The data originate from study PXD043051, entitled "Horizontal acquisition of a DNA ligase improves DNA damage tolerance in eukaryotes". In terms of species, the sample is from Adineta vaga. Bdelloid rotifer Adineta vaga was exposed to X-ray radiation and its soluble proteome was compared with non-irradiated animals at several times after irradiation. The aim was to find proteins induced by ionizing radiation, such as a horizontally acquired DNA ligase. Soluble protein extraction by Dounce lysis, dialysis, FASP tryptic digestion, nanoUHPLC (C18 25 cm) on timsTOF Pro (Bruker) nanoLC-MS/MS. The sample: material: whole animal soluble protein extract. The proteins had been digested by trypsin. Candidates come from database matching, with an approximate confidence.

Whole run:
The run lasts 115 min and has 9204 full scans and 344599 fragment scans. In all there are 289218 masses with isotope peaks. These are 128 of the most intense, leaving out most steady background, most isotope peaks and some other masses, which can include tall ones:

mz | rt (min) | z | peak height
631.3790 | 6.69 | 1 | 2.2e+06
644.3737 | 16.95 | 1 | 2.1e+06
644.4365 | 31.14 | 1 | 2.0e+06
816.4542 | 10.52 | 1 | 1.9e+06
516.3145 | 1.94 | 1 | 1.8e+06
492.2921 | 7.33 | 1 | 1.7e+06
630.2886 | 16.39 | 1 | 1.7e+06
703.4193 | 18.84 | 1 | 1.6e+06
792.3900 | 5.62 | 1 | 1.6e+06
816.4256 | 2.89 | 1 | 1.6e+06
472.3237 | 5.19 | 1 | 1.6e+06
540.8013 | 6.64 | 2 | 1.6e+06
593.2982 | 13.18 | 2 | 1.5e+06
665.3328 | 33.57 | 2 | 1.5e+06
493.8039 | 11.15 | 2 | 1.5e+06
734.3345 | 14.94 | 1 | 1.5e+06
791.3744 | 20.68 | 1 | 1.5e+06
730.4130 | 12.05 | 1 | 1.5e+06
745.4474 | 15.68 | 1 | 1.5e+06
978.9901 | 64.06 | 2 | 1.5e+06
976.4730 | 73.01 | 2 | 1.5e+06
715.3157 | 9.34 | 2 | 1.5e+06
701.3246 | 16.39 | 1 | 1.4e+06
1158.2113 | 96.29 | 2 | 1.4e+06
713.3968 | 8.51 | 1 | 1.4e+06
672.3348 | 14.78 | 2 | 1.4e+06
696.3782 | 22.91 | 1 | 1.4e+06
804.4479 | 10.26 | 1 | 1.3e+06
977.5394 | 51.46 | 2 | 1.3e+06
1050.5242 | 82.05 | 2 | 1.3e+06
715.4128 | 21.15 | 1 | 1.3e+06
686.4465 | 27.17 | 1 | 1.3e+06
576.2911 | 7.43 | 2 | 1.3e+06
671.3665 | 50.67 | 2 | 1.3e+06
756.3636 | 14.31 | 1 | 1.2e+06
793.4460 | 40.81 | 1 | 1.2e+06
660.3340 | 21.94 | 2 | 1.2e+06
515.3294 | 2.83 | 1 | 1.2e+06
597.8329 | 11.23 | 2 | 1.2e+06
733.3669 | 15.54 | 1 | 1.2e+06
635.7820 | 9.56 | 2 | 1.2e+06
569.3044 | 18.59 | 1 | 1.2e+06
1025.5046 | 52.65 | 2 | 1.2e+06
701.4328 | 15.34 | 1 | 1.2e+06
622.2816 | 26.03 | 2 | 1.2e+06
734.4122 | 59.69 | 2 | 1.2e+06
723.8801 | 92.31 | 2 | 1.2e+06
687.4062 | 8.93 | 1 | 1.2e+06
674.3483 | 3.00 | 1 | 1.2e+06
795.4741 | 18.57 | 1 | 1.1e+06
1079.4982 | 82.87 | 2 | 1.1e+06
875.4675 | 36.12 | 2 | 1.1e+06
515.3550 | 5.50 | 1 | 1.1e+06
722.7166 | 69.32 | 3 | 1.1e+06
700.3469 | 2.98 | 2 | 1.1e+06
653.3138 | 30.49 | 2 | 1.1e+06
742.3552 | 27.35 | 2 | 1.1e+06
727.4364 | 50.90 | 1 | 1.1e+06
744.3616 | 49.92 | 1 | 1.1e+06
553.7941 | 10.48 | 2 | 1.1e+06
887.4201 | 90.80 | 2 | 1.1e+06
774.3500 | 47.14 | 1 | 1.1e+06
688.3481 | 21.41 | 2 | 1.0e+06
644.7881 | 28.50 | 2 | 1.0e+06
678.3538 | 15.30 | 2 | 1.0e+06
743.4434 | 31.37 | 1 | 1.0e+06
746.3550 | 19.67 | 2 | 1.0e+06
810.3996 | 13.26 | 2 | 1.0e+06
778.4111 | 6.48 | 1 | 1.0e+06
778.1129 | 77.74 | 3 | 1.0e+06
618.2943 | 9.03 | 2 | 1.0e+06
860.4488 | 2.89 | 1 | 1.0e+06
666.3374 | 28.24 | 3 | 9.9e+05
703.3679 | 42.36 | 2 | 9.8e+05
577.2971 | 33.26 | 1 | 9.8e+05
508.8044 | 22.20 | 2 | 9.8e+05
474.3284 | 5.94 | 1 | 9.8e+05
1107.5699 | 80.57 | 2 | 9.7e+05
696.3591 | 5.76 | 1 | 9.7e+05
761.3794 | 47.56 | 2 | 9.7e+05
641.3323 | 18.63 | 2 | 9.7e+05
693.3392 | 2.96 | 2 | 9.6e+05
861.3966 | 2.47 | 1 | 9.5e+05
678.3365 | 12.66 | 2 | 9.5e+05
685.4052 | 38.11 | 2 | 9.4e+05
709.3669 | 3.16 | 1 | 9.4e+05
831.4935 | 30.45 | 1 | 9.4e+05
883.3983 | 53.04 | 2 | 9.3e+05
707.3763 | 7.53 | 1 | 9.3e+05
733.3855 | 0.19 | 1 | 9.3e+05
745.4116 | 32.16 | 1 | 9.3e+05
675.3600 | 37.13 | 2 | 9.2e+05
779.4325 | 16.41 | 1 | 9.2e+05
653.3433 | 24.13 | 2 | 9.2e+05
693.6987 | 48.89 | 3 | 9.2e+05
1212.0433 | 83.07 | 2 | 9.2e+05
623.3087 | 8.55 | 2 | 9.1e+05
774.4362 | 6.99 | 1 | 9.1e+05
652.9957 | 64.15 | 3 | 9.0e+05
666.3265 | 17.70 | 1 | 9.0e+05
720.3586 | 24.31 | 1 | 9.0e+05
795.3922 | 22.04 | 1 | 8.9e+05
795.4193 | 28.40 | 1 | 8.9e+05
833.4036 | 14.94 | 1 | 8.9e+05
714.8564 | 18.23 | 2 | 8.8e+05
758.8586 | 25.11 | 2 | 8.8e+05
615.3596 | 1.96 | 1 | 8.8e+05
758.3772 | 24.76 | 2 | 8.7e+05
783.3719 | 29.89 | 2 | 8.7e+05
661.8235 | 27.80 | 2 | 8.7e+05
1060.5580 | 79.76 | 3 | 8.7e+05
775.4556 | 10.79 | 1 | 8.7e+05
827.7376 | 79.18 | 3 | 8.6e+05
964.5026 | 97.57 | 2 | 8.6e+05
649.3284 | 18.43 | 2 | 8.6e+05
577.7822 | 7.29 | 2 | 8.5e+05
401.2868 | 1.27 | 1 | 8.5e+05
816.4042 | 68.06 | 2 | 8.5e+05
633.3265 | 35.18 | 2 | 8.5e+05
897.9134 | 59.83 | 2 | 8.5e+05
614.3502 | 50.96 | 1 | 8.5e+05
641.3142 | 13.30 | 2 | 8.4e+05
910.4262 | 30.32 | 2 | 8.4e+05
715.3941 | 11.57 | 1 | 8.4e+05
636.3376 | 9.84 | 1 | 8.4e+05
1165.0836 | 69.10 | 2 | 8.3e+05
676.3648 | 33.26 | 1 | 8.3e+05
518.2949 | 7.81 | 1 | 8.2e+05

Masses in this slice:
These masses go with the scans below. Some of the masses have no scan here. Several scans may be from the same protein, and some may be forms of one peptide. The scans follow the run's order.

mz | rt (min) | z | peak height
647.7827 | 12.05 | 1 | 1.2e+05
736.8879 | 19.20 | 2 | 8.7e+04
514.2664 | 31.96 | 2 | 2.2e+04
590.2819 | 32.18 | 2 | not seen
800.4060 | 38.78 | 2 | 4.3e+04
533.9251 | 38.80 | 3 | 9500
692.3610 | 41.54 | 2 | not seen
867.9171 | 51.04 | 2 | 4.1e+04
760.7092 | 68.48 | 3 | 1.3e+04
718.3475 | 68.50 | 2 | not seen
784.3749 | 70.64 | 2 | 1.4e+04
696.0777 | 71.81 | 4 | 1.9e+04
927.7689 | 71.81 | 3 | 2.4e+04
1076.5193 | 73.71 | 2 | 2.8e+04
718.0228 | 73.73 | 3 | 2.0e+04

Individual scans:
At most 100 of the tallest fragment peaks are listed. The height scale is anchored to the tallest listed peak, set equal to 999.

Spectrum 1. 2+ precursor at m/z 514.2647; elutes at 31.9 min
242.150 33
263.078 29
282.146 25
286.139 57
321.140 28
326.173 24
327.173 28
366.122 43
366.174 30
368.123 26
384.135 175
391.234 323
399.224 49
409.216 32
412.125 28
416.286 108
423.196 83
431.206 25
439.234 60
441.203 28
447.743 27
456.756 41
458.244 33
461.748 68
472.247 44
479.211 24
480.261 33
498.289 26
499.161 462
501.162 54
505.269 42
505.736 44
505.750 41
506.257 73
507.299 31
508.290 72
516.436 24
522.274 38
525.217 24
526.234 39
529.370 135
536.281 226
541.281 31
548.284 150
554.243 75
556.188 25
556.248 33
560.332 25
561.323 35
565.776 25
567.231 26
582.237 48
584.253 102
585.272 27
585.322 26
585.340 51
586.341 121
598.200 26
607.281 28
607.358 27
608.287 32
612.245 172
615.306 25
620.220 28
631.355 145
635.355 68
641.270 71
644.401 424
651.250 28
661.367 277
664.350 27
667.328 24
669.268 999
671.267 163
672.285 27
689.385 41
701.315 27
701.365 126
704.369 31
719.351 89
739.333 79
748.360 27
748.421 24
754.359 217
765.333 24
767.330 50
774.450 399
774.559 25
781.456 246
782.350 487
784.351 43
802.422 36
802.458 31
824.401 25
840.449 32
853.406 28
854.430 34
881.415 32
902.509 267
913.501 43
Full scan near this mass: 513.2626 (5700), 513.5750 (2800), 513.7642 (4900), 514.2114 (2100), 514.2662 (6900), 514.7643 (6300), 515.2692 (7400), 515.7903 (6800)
Fragment assignments: 416.286 -> y4, 529.370 -> y5 +I, 644.401 -> y6 +D, 781.456 -> y7 +H, 391.234 -> y7²⁺, 456.756 -> y8²⁺ +M, 384.135 -> b3 +DMH, 499.161 -> b4 +D, 612.245 -> b5 +I, 669.268 -> b6 +G, 782.350 -> b7 +I, 881.415 -> b8 +V, 447.743 -> y8-H2O²⁺, 366.122 -> b3-H2O, 651.250 -> b6-H2O, 584.253 -> a5, 641.270 -> a6, 754.359 -> a7, 505.269 -> parent-H2O²⁺, 505.750 -> parent-NH3²⁺, 286.139 -> internal DIG, 399.224 -> internal DIGI, 423.196 -> internal HDIG
Proposed peptide: DMHDIGIVK
ID confidence: very strong, 99%

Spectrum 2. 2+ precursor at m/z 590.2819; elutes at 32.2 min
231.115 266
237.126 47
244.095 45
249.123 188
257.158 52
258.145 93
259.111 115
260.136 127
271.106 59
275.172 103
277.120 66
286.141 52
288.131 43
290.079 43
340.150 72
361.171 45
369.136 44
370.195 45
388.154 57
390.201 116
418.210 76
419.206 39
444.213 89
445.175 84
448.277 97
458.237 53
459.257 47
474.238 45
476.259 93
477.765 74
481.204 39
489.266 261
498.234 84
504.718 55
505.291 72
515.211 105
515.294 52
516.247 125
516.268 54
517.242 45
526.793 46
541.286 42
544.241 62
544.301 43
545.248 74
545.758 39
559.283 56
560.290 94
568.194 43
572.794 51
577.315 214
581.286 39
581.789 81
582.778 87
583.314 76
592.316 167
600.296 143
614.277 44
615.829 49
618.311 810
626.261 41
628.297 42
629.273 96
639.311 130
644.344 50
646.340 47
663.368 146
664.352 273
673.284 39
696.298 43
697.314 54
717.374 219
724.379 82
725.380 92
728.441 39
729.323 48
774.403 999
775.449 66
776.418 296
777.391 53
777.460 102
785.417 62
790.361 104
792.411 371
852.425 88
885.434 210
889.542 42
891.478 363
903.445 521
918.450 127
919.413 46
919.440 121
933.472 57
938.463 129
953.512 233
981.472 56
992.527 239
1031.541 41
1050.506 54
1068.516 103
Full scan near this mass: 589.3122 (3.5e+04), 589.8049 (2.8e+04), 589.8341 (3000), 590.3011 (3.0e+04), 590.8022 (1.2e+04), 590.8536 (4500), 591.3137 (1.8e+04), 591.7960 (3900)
Fragment assignments: 275.172 -> y2 +QK, 390.201 -> y3 +D, 489.266 -> y4 +V, 618.311 -> y5 +E, 717.374 -> y6 +V, 774.403 -> y7 +G, 903.445 -> y8 +E, 1050.506 -> y9 +F, 277.120 -> b2 +EF, 790.361 -> b7, 258.145 -> y2-NH3, 600.296 -> y5-H2O, 885.434 -> y8-H2O, 517.242 -> y9-NH3²⁺, 259.111 -> b2-H2O, 388.154 -> b3-H2O, 445.175 -> b4-H2O, 544.241 -> b5-H2O, 673.284 -> b6-H2O, 249.123 -> a2, 581.286 -> parent-H2O²⁺, 286.141 -> internal EGV
Proposed peptide: EFEGVEVDQK
ID confidence: very strong, 99%

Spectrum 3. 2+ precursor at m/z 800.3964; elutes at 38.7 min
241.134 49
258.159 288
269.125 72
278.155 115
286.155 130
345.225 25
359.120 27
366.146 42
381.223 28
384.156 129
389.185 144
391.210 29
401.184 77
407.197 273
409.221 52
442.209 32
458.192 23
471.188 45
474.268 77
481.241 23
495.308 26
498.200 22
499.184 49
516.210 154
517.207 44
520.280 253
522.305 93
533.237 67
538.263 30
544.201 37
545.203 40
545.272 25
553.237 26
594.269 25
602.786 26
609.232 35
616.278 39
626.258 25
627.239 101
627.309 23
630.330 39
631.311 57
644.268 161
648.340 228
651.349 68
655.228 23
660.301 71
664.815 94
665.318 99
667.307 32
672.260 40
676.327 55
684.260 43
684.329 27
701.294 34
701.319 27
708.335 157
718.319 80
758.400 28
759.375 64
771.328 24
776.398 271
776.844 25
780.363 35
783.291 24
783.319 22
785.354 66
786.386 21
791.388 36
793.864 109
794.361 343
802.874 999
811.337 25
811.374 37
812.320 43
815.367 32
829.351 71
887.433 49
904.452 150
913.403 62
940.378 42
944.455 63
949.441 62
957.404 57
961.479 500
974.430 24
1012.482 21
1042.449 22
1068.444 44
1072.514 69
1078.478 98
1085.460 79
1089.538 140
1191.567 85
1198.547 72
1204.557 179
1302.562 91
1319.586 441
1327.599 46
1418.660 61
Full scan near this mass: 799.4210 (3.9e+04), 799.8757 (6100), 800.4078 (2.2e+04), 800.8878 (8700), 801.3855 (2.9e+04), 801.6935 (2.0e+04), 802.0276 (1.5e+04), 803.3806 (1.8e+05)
Fragment assignments: 345.225 -> y3 +GIR, 474.268 -> y4 +E, 676.327 -> y6 +SD, 949.441 -> y8 +C(cam)I, 1078.478 -> y9 +E, 1191.567 -> y10 +L, 664.815 -> y11²⁺ +H, 708.335 -> y12²⁺ +S, 409.221 -> b4, 522.305 -> b5 +L, 651.349 -> b6 +E, 811.374 -> b7 +C(cam), 391.210 -> b4-H2O, 381.223 -> a4, 791.388 -> parent-H2O²⁺, 665.318 -> y11²⁺ 13C
Proposed peptide: AISHLEC(cam)ISDEGIR
ID confidence: strong, 90%

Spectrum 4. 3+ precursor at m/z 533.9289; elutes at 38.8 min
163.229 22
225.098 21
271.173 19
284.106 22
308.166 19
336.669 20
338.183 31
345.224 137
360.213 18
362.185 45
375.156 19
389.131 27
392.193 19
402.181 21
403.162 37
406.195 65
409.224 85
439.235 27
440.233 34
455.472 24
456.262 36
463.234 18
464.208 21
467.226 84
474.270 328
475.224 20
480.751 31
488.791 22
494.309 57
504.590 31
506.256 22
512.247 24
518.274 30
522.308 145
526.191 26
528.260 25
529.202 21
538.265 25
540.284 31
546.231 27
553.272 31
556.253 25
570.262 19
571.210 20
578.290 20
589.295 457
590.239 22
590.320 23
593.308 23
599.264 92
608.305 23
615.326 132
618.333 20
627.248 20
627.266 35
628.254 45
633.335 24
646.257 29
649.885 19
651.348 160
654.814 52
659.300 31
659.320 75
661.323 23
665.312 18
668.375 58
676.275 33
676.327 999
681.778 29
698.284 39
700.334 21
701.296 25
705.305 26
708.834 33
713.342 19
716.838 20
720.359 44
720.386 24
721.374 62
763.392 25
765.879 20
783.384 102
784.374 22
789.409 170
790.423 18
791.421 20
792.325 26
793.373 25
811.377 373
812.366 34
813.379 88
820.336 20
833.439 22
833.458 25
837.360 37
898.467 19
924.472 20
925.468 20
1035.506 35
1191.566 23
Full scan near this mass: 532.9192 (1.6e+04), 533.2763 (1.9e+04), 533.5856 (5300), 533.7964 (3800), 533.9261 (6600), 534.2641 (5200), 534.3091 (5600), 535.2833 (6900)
The same neutral mass as scan 3, in a different charge state and at about the same time. Recurring here: that scan's b4, b5, b6, b7, y3, y4, y6 and y10.
Fragment assignments: 345.224 -> y3 +GIR, 474.270 -> y4 +E, 589.295 -> y5 +D, 676.327 -> y6 +S, 789.409 -> y7 +I, 475.224 -> y8²⁺ +C(cam), 1191.566 -> y10 +LE, 409.224 -> b4, 522.308 -> b5 +L, 651.348 -> b6 +E, 811.377 -> b7 +C(cam), 406.195 -> b7²⁺, 924.472 -> b8 +I, 506.256 -> b9²⁺ +S, 713.342 -> b13²⁺, 271.173 -> y2-NH3, 456.262 -> y4-H2O, 659.300 -> y6-NH3, 633.335 -> b6-H2O, 793.373 -> b7-H2O, 494.309 -> a5, 783.384 -> a7, 528.260 -> parent-NH3³⁺, 225.098 -> internal SH, 338.183 -> internal ISH, 389.131 -> internal SDEG, 467.226 -> internal SHLE, 925.468 -> b8 13C
Proposed peptide: AISHLEC(cam)ISDEGIR
ID confidence: very strong, 99%

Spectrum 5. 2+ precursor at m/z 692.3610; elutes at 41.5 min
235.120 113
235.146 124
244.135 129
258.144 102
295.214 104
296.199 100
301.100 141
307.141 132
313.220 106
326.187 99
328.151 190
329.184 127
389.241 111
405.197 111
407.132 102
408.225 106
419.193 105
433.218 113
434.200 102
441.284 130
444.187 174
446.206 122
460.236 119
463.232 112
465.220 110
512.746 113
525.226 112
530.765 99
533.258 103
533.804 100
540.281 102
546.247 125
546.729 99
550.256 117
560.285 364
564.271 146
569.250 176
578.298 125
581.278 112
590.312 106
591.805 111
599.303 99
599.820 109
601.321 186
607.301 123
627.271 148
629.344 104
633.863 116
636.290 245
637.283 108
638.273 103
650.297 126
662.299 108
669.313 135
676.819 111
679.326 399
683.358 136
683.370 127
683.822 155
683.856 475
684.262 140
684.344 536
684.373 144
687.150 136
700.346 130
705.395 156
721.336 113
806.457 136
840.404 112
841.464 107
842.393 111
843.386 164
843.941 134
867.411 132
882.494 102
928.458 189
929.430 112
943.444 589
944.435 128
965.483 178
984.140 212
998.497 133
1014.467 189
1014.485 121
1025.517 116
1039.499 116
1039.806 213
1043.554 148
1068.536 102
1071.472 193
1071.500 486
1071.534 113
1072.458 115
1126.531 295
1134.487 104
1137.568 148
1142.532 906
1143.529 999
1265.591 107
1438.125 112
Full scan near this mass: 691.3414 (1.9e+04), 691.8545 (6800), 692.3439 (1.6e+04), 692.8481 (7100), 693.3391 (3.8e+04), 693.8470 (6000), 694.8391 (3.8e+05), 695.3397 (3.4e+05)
Fragment assignments: 679.326 -> y5, 842.393 -> y6 +Y, 943.444 -> y7 +T, 1014.467 -> y8 +A, 1071.500 -> y9 +G, 1142.532 -> y10 +A, 313.220 -> b3 +KLA, 441.284 -> b5 +GA, 705.395 -> b7 +TY, 965.483 -> b9 +ME, 662.299 -> y5-NH3, 295.214 -> b3-H2O, 296.199 -> b3-NH3, 683.358 -> parent-H2O²⁺, 683.856 -> parent-NH3²⁺, 1143.529 -> y10 13C
Proposed peptide: KLAGATYMEIMR
ID confidence: very strong, 99%

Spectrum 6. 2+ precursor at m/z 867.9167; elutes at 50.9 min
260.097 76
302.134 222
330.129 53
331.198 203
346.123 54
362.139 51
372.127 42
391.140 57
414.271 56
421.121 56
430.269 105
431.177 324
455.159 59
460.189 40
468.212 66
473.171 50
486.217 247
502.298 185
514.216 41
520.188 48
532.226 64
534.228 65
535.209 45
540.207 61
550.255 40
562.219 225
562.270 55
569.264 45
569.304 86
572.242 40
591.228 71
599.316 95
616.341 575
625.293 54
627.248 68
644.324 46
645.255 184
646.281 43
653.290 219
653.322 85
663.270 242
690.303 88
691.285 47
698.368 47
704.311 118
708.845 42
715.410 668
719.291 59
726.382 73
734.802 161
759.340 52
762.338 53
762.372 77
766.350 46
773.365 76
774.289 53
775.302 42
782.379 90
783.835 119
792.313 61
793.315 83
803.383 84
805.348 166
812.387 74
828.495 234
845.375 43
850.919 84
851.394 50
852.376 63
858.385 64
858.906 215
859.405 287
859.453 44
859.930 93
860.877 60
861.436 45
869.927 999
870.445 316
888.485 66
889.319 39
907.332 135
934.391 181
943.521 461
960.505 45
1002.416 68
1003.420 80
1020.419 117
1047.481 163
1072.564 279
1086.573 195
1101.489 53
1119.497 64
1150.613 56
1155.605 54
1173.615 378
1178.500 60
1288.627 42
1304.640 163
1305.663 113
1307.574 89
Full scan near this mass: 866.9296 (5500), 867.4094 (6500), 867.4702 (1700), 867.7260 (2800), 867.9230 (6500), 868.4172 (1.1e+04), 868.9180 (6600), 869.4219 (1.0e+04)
Fragment assignments: 502.298 -> y4, 616.341 -> y5 +N, 715.410 -> y6 +V, 828.495 -> y7 +I, 943.521 -> y8 +D, 1072.564 -> y9 +E, 1173.615 -> y10 +T, 1304.640 -> y11 +M, 302.134 -> b3 +TAE, 431.177 -> b4 +E, 562.219 -> b5 +M, 663.270 -> b6 +T, 792.313 -> b7 +E, 907.332 -> b8 +D, 1020.419 -> b9 +I, 1119.497 -> b10 +V, 599.316 -> y5-NH3, 1155.605 -> y10-H2O, 708.845 -> y12-NH3²⁺, 773.365 -> y13-NH3²⁺, 645.255 -> b6-H2O, 889.319 -> b8-H2O, 1002.416 -> b9-H2O, 1101.489 -> b10-H2O, 858.906 -> parent-H2O²⁺, 859.405 -> parent-NH3²⁺, 330.129 -> internal AEE, 346.123 -> internal TED, 362.139 -> internal EMT, 1003.420 -> b9-H2O 13C
Proposed peptide: TAEEMTEDIVNNQIK
ID confidence: very strong, 99%

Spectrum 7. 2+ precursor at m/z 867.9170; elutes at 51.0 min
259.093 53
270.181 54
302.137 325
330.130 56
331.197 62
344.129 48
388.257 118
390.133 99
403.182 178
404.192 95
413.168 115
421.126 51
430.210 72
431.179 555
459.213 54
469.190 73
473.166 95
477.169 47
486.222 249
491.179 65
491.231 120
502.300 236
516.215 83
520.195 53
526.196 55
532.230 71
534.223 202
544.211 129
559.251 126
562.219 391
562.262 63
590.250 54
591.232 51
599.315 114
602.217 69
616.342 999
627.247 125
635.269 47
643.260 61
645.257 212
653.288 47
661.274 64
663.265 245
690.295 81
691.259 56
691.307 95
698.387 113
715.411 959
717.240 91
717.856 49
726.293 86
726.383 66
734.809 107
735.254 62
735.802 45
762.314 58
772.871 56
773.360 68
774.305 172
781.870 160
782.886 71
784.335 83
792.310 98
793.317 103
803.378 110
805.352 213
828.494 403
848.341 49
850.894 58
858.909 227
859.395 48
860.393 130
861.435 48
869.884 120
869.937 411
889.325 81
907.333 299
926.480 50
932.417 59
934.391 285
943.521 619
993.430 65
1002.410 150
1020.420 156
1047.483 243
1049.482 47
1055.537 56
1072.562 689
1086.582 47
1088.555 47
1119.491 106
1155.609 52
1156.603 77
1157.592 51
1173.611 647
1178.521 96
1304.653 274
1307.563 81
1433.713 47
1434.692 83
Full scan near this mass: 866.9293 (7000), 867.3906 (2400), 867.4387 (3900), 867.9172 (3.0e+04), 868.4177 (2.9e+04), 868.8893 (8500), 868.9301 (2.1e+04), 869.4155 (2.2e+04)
Same precursor as scan 6 and at about the same time. The peaks in common include scan 6's y4, y5, y6, y7, y8, y9, y10 and y11.
Fragment assignments: 388.257 -> y3 +QIK, 502.300 -> y4 +N, 616.342 -> y5 +N, 715.411 -> y6 +V, 828.494 -> y7 +I, 943.521 -> y8 +D, 1072.562 -> y9 +E, 1173.611 -> y10 +T, 1304.653 -> y11 +M, 781.870 -> y13²⁺ +EE, 302.137 -> b3 +TAE, 431.179 -> b4 +E, 562.219 -> b5 +M, 663.265 -> b6 +T, 792.310 -> b7 +E, 907.333 -> b8 +D, 1020.420 -> b9 +I, 1119.491 -> b10 +V, 599.315 -> y5-NH3, 698.387 -> y6-NH3, 1055.537 -> y9-NH3, 1155.609 -> y10-H2O, 772.871 -> y13-H2O²⁺, 773.360 -> y13-NH3²⁺, 413.168 -> b4-H2O, 544.211 -> b5-H2O, 645.257 -> b6-H2O, 774.305 -> b7-H2O, 889.325 -> b8-H2O, 1002.410 -> b9-H2O, 403.182 -> a4, 534.223 -> a5, 635.269 -> a6, 858.909 -> parent-H2O²⁺, 859.395 -> parent-NH3²⁺, 259.093 -> internal EE, 330.130 -> internal AEE, 390.133 -> internal EEM, 477.169 -> internal MTED, 491.179 -> internal EEMT
Proposed peptide: TAEEMTEDIVNNQIK
ID confidence: very strong, 99%

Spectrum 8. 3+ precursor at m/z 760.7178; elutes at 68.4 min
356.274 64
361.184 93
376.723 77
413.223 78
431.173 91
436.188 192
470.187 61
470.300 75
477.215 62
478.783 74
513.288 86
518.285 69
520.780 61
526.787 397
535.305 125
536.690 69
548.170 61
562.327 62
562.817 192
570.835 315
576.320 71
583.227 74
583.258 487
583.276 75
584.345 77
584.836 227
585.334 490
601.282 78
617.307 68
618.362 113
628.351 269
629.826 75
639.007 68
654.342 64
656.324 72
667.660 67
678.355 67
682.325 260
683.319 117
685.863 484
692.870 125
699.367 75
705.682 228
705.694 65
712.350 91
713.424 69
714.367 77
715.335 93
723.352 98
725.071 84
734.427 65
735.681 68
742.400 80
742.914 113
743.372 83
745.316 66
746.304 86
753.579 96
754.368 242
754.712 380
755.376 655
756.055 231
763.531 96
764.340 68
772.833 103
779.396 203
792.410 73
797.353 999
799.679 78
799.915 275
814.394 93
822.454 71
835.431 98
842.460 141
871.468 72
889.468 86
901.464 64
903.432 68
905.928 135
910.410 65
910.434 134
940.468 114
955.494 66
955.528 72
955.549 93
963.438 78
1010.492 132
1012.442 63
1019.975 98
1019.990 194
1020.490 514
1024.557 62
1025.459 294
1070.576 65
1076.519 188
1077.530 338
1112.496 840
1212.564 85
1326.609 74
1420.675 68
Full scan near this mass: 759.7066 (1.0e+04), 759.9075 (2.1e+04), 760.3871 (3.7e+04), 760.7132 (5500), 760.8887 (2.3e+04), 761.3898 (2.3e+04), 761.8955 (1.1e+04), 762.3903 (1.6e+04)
Fragment assignments: 436.188 -> y3 +C(cam)EK, 583.258 -> y4 +F, 682.325 -> y5 +V, 797.353 -> y6 +D, 910.434 -> y7 +I, 1025.459 -> y8 +D, 1112.496 -> y9 +S, 905.928 -> y15²⁺, 963.438 -> y16²⁺ +D, 1019.990 -> y17²⁺ +I, 1076.519 -> y18²⁺ +L, 470.300 -> b4, 585.334 -> b5 +N(deam), 713.424 -> b6 +K, 842.460 -> b7 +E, 955.549 -> b8 +L, 535.305 -> b9²⁺ +N, 584.836 -> b10²⁺ +V, 628.351 -> b11²⁺ +S, 685.863 -> b12²⁺ +D, 742.400 -> b13²⁺ +I, 799.915 -> b14²⁺ +D, 1420.675 -> y12-H2O, 413.223 -> b7-NH3²⁺, 526.787 -> b9-NH3²⁺, 576.320 -> b10-NH3²⁺, 754.712 -> parent-H2O³⁺
Proposed peptide: KLIDN(deam)KELNVSDIDVFC(cam)EK
ID confidence: very strong, 98%

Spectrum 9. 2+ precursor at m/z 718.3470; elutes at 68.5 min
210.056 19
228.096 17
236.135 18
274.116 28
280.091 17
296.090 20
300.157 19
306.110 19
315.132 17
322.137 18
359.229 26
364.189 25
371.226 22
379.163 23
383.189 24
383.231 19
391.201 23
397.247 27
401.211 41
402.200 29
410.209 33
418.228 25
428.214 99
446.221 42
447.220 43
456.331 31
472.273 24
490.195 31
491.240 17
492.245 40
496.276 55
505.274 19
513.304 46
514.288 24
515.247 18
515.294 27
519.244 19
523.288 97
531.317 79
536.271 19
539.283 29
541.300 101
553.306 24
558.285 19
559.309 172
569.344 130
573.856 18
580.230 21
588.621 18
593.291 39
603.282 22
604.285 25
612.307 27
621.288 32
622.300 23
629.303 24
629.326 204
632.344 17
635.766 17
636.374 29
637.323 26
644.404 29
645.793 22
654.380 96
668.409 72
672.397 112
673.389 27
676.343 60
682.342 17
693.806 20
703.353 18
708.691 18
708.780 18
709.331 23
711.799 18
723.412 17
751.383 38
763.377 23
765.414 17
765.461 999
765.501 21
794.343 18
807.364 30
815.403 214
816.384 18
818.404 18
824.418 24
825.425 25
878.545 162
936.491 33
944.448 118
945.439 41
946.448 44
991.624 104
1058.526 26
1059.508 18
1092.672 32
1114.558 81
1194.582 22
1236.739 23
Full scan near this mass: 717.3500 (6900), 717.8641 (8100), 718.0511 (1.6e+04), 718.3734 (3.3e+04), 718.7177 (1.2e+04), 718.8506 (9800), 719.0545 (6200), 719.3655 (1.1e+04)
Fragment assignments: 629.326 -> y5, 815.403 -> y6 +W, 944.448 -> y7 +E, 1114.558 -> y9 +GL, 322.137 -> b3 +TGY, 379.163 -> b4 +G, 492.245 -> b5 +L, 621.288 -> b6 +E, 807.364 -> b7 +W, 515.247 -> y4-NH3, 612.307 -> y5-NH3, 603.282 -> b6-H2O, 593.291 -> a6, 709.331 -> parent-H2O²⁺
Proposed peptide: TGYGLEWPDELR
ID confidence: strong, 90%

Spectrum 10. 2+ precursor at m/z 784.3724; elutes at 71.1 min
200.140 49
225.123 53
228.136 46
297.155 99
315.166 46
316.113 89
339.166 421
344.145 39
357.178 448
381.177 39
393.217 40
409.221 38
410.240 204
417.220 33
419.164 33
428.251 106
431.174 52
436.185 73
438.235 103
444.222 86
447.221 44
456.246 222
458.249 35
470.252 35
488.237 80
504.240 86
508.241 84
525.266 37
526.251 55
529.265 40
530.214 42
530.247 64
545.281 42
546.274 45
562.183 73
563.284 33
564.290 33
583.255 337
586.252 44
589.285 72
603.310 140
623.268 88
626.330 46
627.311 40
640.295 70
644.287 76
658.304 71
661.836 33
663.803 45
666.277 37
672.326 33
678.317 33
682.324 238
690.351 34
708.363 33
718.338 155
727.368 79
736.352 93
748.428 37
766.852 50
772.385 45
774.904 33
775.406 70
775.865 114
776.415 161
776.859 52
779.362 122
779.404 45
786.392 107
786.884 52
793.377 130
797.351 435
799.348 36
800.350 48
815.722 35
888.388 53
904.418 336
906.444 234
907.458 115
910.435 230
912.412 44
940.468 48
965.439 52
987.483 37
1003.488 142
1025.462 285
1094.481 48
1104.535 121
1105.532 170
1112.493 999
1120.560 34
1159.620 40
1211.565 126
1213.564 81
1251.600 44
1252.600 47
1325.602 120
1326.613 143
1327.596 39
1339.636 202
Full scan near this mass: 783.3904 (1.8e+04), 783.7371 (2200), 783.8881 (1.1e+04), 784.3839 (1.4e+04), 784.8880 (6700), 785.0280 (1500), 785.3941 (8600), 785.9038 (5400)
Against scan 8, the neutral mass is about 712.40 Da lighter. Recurring here: that scan's y3, y4, y5, y6, y7, y8 and y9.
Fragment assignments: 436.185 -> y3 +C(cam)EK, 583.255 -> y4 +F, 682.324 -> y5 +V, 797.351 -> y6 +D, 910.435 -> y7 +I, 1025.462 -> y8 +D, 1112.493 -> y9 +S, 1211.565 -> y10 +V, 1325.602 -> y11 +N, 357.178 -> b3 +ELN, 456.246 -> b4 +V, 658.304 -> b6 +SD, 419.164 -> y3-NH3, 1094.481 -> y9-H2O, 225.123 -> b2-H2O, 339.166 -> b3-H2O, 438.235 -> b4-H2O, 525.266 -> b5-H2O, 526.251 -> b5-NH3, 640.295 -> b6-H2O, 428.251 -> a4, 344.145 -> internal DID, 431.174 -> internal SDID, 1326.613 -> y11 13C
Proposed peptide: ELNVSDIDVFC(cam)EK
ID confidence: very strong, 99%
Probable second peptide in the scan: NISFTVWDVGGQDK, 2+, precursor 783.39. Ions: 228.136 -> b2, 315.166 -> b3, 447.221 -> y4, 504.240 -> y5, 563.284 -> b5, 603.310 -> y6, 718.338 -> y7, 904.418 -> y8, 1003.488 -> y9, 1104.535 -> y10, 1251.600 -> y11

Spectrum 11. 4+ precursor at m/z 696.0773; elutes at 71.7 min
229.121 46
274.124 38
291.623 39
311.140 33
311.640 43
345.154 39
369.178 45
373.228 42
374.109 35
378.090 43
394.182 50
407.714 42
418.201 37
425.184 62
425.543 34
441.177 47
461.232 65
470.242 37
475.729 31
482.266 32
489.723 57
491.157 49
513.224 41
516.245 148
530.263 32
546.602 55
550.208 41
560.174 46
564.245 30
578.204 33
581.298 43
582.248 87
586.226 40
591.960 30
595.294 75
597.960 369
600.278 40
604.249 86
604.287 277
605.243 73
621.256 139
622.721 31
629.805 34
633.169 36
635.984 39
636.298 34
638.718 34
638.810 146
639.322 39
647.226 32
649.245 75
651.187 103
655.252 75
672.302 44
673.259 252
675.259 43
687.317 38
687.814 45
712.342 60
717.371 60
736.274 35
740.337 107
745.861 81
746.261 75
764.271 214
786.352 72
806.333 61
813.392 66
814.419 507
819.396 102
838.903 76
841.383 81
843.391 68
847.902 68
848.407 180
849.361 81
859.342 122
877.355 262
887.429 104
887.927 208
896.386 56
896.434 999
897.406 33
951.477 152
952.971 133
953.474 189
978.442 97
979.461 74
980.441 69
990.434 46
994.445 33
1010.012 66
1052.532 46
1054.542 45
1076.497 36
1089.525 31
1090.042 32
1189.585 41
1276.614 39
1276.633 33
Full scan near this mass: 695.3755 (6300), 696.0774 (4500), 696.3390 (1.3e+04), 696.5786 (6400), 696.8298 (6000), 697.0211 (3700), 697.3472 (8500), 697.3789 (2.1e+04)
Fragment assignments: no assignments
Proposed peptide: unknown

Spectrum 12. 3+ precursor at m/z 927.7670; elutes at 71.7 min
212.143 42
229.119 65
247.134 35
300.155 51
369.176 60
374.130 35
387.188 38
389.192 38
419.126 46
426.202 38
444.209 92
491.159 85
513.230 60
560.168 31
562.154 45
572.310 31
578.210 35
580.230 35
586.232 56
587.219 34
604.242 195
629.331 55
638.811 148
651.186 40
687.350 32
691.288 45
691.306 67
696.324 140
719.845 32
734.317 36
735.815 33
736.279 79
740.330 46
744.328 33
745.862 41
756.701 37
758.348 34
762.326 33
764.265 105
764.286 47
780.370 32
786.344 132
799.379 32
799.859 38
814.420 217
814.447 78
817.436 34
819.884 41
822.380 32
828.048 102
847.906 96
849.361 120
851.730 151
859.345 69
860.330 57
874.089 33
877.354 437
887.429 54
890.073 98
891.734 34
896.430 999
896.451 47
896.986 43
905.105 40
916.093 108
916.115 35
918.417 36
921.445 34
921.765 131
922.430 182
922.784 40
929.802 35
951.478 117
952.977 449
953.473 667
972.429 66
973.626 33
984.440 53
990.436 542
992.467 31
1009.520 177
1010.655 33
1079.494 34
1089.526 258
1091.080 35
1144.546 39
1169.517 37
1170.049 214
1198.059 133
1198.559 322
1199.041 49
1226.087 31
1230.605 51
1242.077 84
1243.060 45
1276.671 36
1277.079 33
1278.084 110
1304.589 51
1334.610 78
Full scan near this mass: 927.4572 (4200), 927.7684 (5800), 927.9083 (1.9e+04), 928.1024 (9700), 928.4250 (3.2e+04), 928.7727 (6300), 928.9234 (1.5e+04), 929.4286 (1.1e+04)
Fragment assignments: 814.420 -> y7, 951.478 -> y8 +H, 638.811 -> y11²⁺ +AH(ox)T, 696.324 -> y12²⁺ +D, 745.862 -> y13²⁺ +V, 847.906 -> y15²⁺ +GF, 896.430 -> y16²⁺ +P, 952.977 -> y17²⁺ +L, 1009.520 -> y18²⁺ +I, 1198.059 -> y21²⁺ +GC(cam)C(cam), 828.048 -> y22³⁺ +S, 1277.079 -> y23²⁺ +A, 851.730 -> y23³⁺, 1334.610 -> y24²⁺ +D, 890.073 -> y24³⁺, 229.119 -> b2 +ID, 300.155 -> b3 +A, 387.188 -> b4 +S, 444.209 -> b5 +G, 604.242 -> b6 +C(cam), 764.265 -> b7 +C(cam), 877.354 -> b8 +I, 990.436 -> b9 +L, 984.440 -> b18²⁺, 887.429 -> y16-H2O²⁺, 369.176 -> b4-H2O, 426.202 -> b5-H2O, 586.232 -> b6-H2O, 859.345 -> b8-H2O, 972.429 -> b9-H2O, 736.279 -> a7, 849.361 -> a8, 921.765 -> parent-H2O³⁺, 953.473 -> y17²⁺ 13C, 1198.559 -> y21²⁺ 13C
Proposed peptide: IDASGC(cam)C(cam)ILPGFVDAH(ox)THPIWAGDR
ID confidence: moderate, 70%

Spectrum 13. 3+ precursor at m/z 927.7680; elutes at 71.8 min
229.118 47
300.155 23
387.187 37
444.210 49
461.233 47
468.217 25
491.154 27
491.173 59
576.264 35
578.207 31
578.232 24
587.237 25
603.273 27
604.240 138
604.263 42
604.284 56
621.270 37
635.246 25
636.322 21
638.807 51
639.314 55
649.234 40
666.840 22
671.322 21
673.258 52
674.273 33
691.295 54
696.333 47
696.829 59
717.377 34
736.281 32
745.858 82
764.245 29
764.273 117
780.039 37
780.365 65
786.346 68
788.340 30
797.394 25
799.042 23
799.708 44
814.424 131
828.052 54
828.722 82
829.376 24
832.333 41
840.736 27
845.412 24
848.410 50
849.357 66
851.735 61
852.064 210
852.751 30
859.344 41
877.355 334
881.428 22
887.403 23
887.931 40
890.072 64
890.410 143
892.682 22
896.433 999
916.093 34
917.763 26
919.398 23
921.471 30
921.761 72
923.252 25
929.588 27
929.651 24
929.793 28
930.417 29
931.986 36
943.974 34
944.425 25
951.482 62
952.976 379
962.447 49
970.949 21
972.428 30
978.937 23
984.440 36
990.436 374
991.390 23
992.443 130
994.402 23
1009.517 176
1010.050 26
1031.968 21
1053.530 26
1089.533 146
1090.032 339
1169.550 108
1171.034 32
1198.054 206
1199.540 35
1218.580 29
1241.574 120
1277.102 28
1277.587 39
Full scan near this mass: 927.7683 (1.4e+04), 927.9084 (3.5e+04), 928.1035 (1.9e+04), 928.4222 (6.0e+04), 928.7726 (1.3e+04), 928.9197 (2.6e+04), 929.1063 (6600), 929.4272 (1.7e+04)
Fragment assignments: 604.284 -> y5, 717.377 -> y6 +I, 814.424 -> y7 +P, 951.482 -> y8 +H, 638.807 -> y11²⁺ +AH(ox)T, 696.333 -> y12²⁺ +D, 745.858 -> y13²⁺ +V, 896.433 -> y16²⁺ +PGF, 952.976 -> y17²⁺ +L, 1009.517 -> y18²⁺ +I, 1089.533 -> y19²⁺ +C(cam), 1169.550 -> y20²⁺ +C(cam), 1198.054 -> y21²⁺ +G, 1241.574 -> y22²⁺ +S, 828.052 -> y22³⁺, 1277.102 -> y23²⁺ +A, 851.735 -> y23³⁺, 890.072 -> y24³⁺ +D, 229.118 -> b2 +ID, 300.155 -> b3 +A, 387.187 -> b4 +S, 444.210 -> b5 +G, 604.240 -> b6 +C(cam), 764.273 -> b7 +C(cam), 877.355 -> b8 +I, 990.436 -> b9 +L, 984.440 -> b18²⁺, 797.394 -> y7-NH3, 887.931 -> y16-NH3²⁺, 943.974 -> y17-H2O²⁺, 859.344 -> b8-H2O, 972.428 -> b9-H2O, 736.281 -> a7, 849.357 -> a8, 962.447 -> a9, 921.761 -> parent-H2O³⁺, 491.173 -> internal GC(cam)C(cam)I, 639.314 -> y11²⁺ 13C, 696.829 -> y12²⁺ 13C, 890.410 -> y24³⁺ 13C, 1090.032 -> y19²⁺ 13C
Proposed peptide: IDASGC(cam)C(cam)ILPGFVDAH(ox)THPIWAGDR
ID confidence: moderate, 65%

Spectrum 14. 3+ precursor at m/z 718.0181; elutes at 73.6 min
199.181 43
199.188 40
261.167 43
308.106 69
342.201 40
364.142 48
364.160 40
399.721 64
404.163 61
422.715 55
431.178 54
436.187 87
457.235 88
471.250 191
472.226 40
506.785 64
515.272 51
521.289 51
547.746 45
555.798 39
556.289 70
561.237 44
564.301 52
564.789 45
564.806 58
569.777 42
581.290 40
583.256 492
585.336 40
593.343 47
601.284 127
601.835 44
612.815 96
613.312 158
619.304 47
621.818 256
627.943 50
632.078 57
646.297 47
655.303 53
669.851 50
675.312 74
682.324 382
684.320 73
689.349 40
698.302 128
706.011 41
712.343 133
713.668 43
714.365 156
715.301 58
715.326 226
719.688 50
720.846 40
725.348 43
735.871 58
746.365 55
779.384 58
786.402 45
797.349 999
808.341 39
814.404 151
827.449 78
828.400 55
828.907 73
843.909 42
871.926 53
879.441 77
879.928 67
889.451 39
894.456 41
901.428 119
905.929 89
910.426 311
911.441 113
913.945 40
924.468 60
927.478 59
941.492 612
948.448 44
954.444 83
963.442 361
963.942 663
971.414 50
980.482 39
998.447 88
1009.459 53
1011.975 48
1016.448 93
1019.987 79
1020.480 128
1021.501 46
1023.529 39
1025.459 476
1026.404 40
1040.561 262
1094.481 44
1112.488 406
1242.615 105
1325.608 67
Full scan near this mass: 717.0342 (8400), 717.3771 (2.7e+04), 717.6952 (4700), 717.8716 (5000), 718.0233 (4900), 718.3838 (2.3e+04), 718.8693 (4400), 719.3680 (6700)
Compared with scan 8, this peptide measures about 128.10 Da lighter. The peaks in common include scan 8's y5, y6, y7, y8, y9, y15²⁺, y16²⁺ and y17²⁺. Shifted by that mass, divided by the ion's charge: that scan's b4 to 342.201 (b3 here), b5 to 457.235 (b4 here), b7 to 714.365 (b6 here), b8 to 827.449 (b7 here), b9²⁺ to 471.250 (b8²⁺ here).
Fragment assignments: 436.187 -> y3 +C(cam)EK, 583.256 -> y4 +F, 682.324 -> y5 +V, 797.349 -> y6 +D, 910.426 -> y7 +I, 1025.459 -> y8 +D, 1112.488 -> y9 +S, 1325.608 -> y11 +NV, 905.929 -> y15²⁺, 963.442 -> y16²⁺ +D, 1019.987 -> y17²⁺ +I, 342.201 -> b3 +LID, 457.235 -> b4 +N(deam), 714.365 -> b6 +KE, 827.449 -> b7 +L, 941.492 -> b8 +N, 471.250 -> b8²⁺, 1040.561 -> b9 +V, 564.301 -> b10²⁺ +S, 1242.615 -> b11 +D, 621.818 -> b11²⁺, 735.871 -> b13²⁺ +ID, 1094.481 -> y9-H2O, 547.746 -> y9-H2O²⁺, 954.444 -> y16-H2O²⁺, 924.468 -> b8-NH3, 1023.529 -> b9-NH3, 612.815 -> b11-H2O²⁺, 669.851 -> b12-NH3²⁺, 199.181 -> a2, 712.343 -> parent-NH3³⁺, 308.106 -> internal FC(cam), 431.178 -> internal SDID, 564.806 -> b10²⁺ 13C, 963.942 -> y16²⁺ 13C, 1020.480 -> y17²⁺ 13C
Proposed peptide: LIDN(deam)KELNVSDIDVFC(cam)EK
ID confidence: very strong, 98%

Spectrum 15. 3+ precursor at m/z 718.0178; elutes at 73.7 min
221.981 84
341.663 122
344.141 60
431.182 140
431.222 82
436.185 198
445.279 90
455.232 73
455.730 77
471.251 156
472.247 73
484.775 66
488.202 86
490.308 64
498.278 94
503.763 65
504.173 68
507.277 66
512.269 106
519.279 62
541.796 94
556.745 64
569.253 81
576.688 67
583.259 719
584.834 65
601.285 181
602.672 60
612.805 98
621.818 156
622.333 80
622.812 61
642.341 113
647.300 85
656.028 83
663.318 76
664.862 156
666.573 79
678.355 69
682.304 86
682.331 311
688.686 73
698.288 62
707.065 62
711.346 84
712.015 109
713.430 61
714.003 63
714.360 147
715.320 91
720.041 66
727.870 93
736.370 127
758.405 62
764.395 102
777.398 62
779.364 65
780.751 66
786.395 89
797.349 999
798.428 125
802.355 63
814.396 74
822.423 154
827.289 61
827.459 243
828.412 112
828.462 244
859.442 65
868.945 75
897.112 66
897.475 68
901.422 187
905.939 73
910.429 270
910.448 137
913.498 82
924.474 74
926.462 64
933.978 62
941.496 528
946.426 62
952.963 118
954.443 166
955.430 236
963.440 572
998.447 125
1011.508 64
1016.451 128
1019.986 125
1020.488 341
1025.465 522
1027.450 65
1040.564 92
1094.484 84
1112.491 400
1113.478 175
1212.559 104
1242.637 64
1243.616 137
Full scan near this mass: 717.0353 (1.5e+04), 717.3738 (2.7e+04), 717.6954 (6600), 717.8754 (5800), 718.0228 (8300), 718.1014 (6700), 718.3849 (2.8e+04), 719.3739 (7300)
The same precursor as scan 14 and at about the same time. Recurring here: scan 14's y5, y6, y7, y8, y9, y15²⁺, y16²⁺ and y17²⁺.
Fragment assignments: 436.185 -> y3 +C(cam)EK, 583.259 -> y4 +F, 682.331 -> y5 +V, 341.663 -> y5²⁺, 797.349 -> y6 +D, 910.429 -> y7 +I, 1025.465 -> y8 +D, 1112.491 -> y9 +S, 556.745 -> y9²⁺, 663.318 -> y11²⁺ +NV, 905.939 -> y15²⁺, 963.440 -> y16²⁺ +D, 1019.986 -> y17²⁺ +I, 714.360 -> b6, 827.459 -> b7 +L, 941.496 -> b8 +N, 471.251 -> b8²⁺, 1040.564 -> b9 +V, 1242.637 -> b11 +SD, 621.818 -> b11²⁺, 678.355 -> b12²⁺ +I, 1094.484 -> y9-H2O, 711.346 -> y12-NH3²⁺, 954.443 -> y16-H2O²⁺, 924.474 -> b8-NH3, 512.269 -> b9-NH3²⁺, 612.805 -> b11-H2O²⁺, 913.498 -> a8, 712.015 -> parent-H2O³⁺, 488.202 -> internal DN(deam)KE, 828.462 -> b7 13C
Proposed peptide: LIDN(deam)KELNVSDIDVFC(cam)EK
ID confidence: strong, 95%

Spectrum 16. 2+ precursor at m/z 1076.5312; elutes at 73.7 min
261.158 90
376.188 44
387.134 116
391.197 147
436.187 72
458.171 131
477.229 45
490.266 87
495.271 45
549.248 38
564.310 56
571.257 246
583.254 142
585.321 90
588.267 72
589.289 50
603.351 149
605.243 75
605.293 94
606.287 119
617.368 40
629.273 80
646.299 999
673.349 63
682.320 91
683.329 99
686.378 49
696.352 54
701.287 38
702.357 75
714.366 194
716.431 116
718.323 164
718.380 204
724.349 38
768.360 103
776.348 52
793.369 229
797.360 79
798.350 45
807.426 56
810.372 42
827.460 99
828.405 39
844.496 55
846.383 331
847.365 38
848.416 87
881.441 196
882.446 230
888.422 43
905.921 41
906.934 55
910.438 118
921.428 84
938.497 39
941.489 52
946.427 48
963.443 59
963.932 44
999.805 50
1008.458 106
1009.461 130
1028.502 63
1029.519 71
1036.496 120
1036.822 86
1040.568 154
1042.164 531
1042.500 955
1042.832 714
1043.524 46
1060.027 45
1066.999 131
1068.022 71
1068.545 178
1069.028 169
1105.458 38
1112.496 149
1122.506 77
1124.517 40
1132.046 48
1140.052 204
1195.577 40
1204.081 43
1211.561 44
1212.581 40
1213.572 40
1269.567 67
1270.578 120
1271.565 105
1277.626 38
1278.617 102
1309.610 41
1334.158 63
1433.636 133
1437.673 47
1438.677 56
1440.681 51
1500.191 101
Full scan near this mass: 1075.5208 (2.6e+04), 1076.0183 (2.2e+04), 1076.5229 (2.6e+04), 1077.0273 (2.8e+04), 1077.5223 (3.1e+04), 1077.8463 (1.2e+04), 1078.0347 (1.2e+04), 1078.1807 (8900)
Same neutral mass as scan 14, at another charge and at about the same time. Shared peaks include that scan's y3, y4, y5, y6, y7, y9, y15²⁺ and y16²⁺.
Fragment assignments: 436.187 -> y3 +C(cam)EK, 583.254 -> y4 +F, 682.320 -> y5 +V, 797.360 -> y6 +D, 910.438 -> y7 +I, 1112.496 -> y9 +SD, 1211.561 -> y10 +V, 606.287 -> y10²⁺, 1438.677 -> y12 +LN, 848.416 -> y14²⁺ +KE, 905.921 -> y15²⁺ +N(deam), 963.443 -> y16²⁺ +D, 585.321 -> b5, 714.366 -> b6 +E, 827.460 -> b7 +L, 941.489 -> b8 +N, 1040.568 -> b9 +V, 564.310 -> b10²⁺ +S, 696.352 -> b6-H2O, 1068.022 -> parent-NH3²⁺
Proposed peptide: LIDN(deam)KELNVSDIDVFC(cam)EK
ID confidence: very strong, 99%

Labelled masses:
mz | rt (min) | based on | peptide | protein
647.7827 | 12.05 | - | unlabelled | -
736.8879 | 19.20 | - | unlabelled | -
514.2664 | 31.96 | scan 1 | DMHDIGIVK | a variant or close relative of Probable imidazolonepropionase (A0A815F5C1)
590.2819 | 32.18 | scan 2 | EFEGVEVDQK | a variant or close relative of Probable imidazolonepropionase (A0A815F5C1)
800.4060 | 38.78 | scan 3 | AISHLEC(cam)ISDEGIR | a variant or close relative of Probable imidazolonepropionase (A0A815F5C1)
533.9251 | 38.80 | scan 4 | AISHLEC(cam)ISDEGIR | a variant or close relative of Probable imidazolonepropionase (A0A815F5C1)
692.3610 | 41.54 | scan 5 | KLAGATYMEIMR | Probable imidazolonepropionase (A0A815F5C1)
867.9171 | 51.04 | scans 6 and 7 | TAEEMTEDIVNNQIK | a variant or close relative of Probable imidazolonepropionase (A0A815F5C1)
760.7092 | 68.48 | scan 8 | KLIDN(deam)KELNVSDIDVFC(cam)EK | Probable imidazolonepropionase (A0A815F5C1)
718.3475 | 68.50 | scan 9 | TGYGLEWPDELR | Probable imidazolonepropionase (A0A815F5C1)
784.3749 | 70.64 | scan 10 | ELNVSDIDVFC(cam)EK | Probable imidazolonepropionase (A0A815F5C1)
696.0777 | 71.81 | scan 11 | unlabelled | -
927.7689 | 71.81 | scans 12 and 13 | IDASGC(cam)C(cam)ILPGFVDAH(ox)THPIWAGDR (uncertain) | Probable imidazolonepropionase (A0A815F5C1), if the peptide is right
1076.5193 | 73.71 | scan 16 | LIDN(deam)KELNVSDIDVFC(cam)EK | Probable imidazolonepropionase (A0A815F5C1)
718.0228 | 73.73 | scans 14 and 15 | LIDN(deam)KELNVSDIDVFC(cam)EK | Probable imidazolonepropionase (A0A815F5C1)

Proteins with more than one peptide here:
- Scans 1, 2, 3, 4, 5, 6, 7, 8, 9, 10, 14, 15 and 16: 9 peptides of Probable imidazolonepropionase (JYZ213_LOCUS33597, A0A815F5C1, Adineta steineri) or of its close relatives. Scans 12 and 13 may belong here too.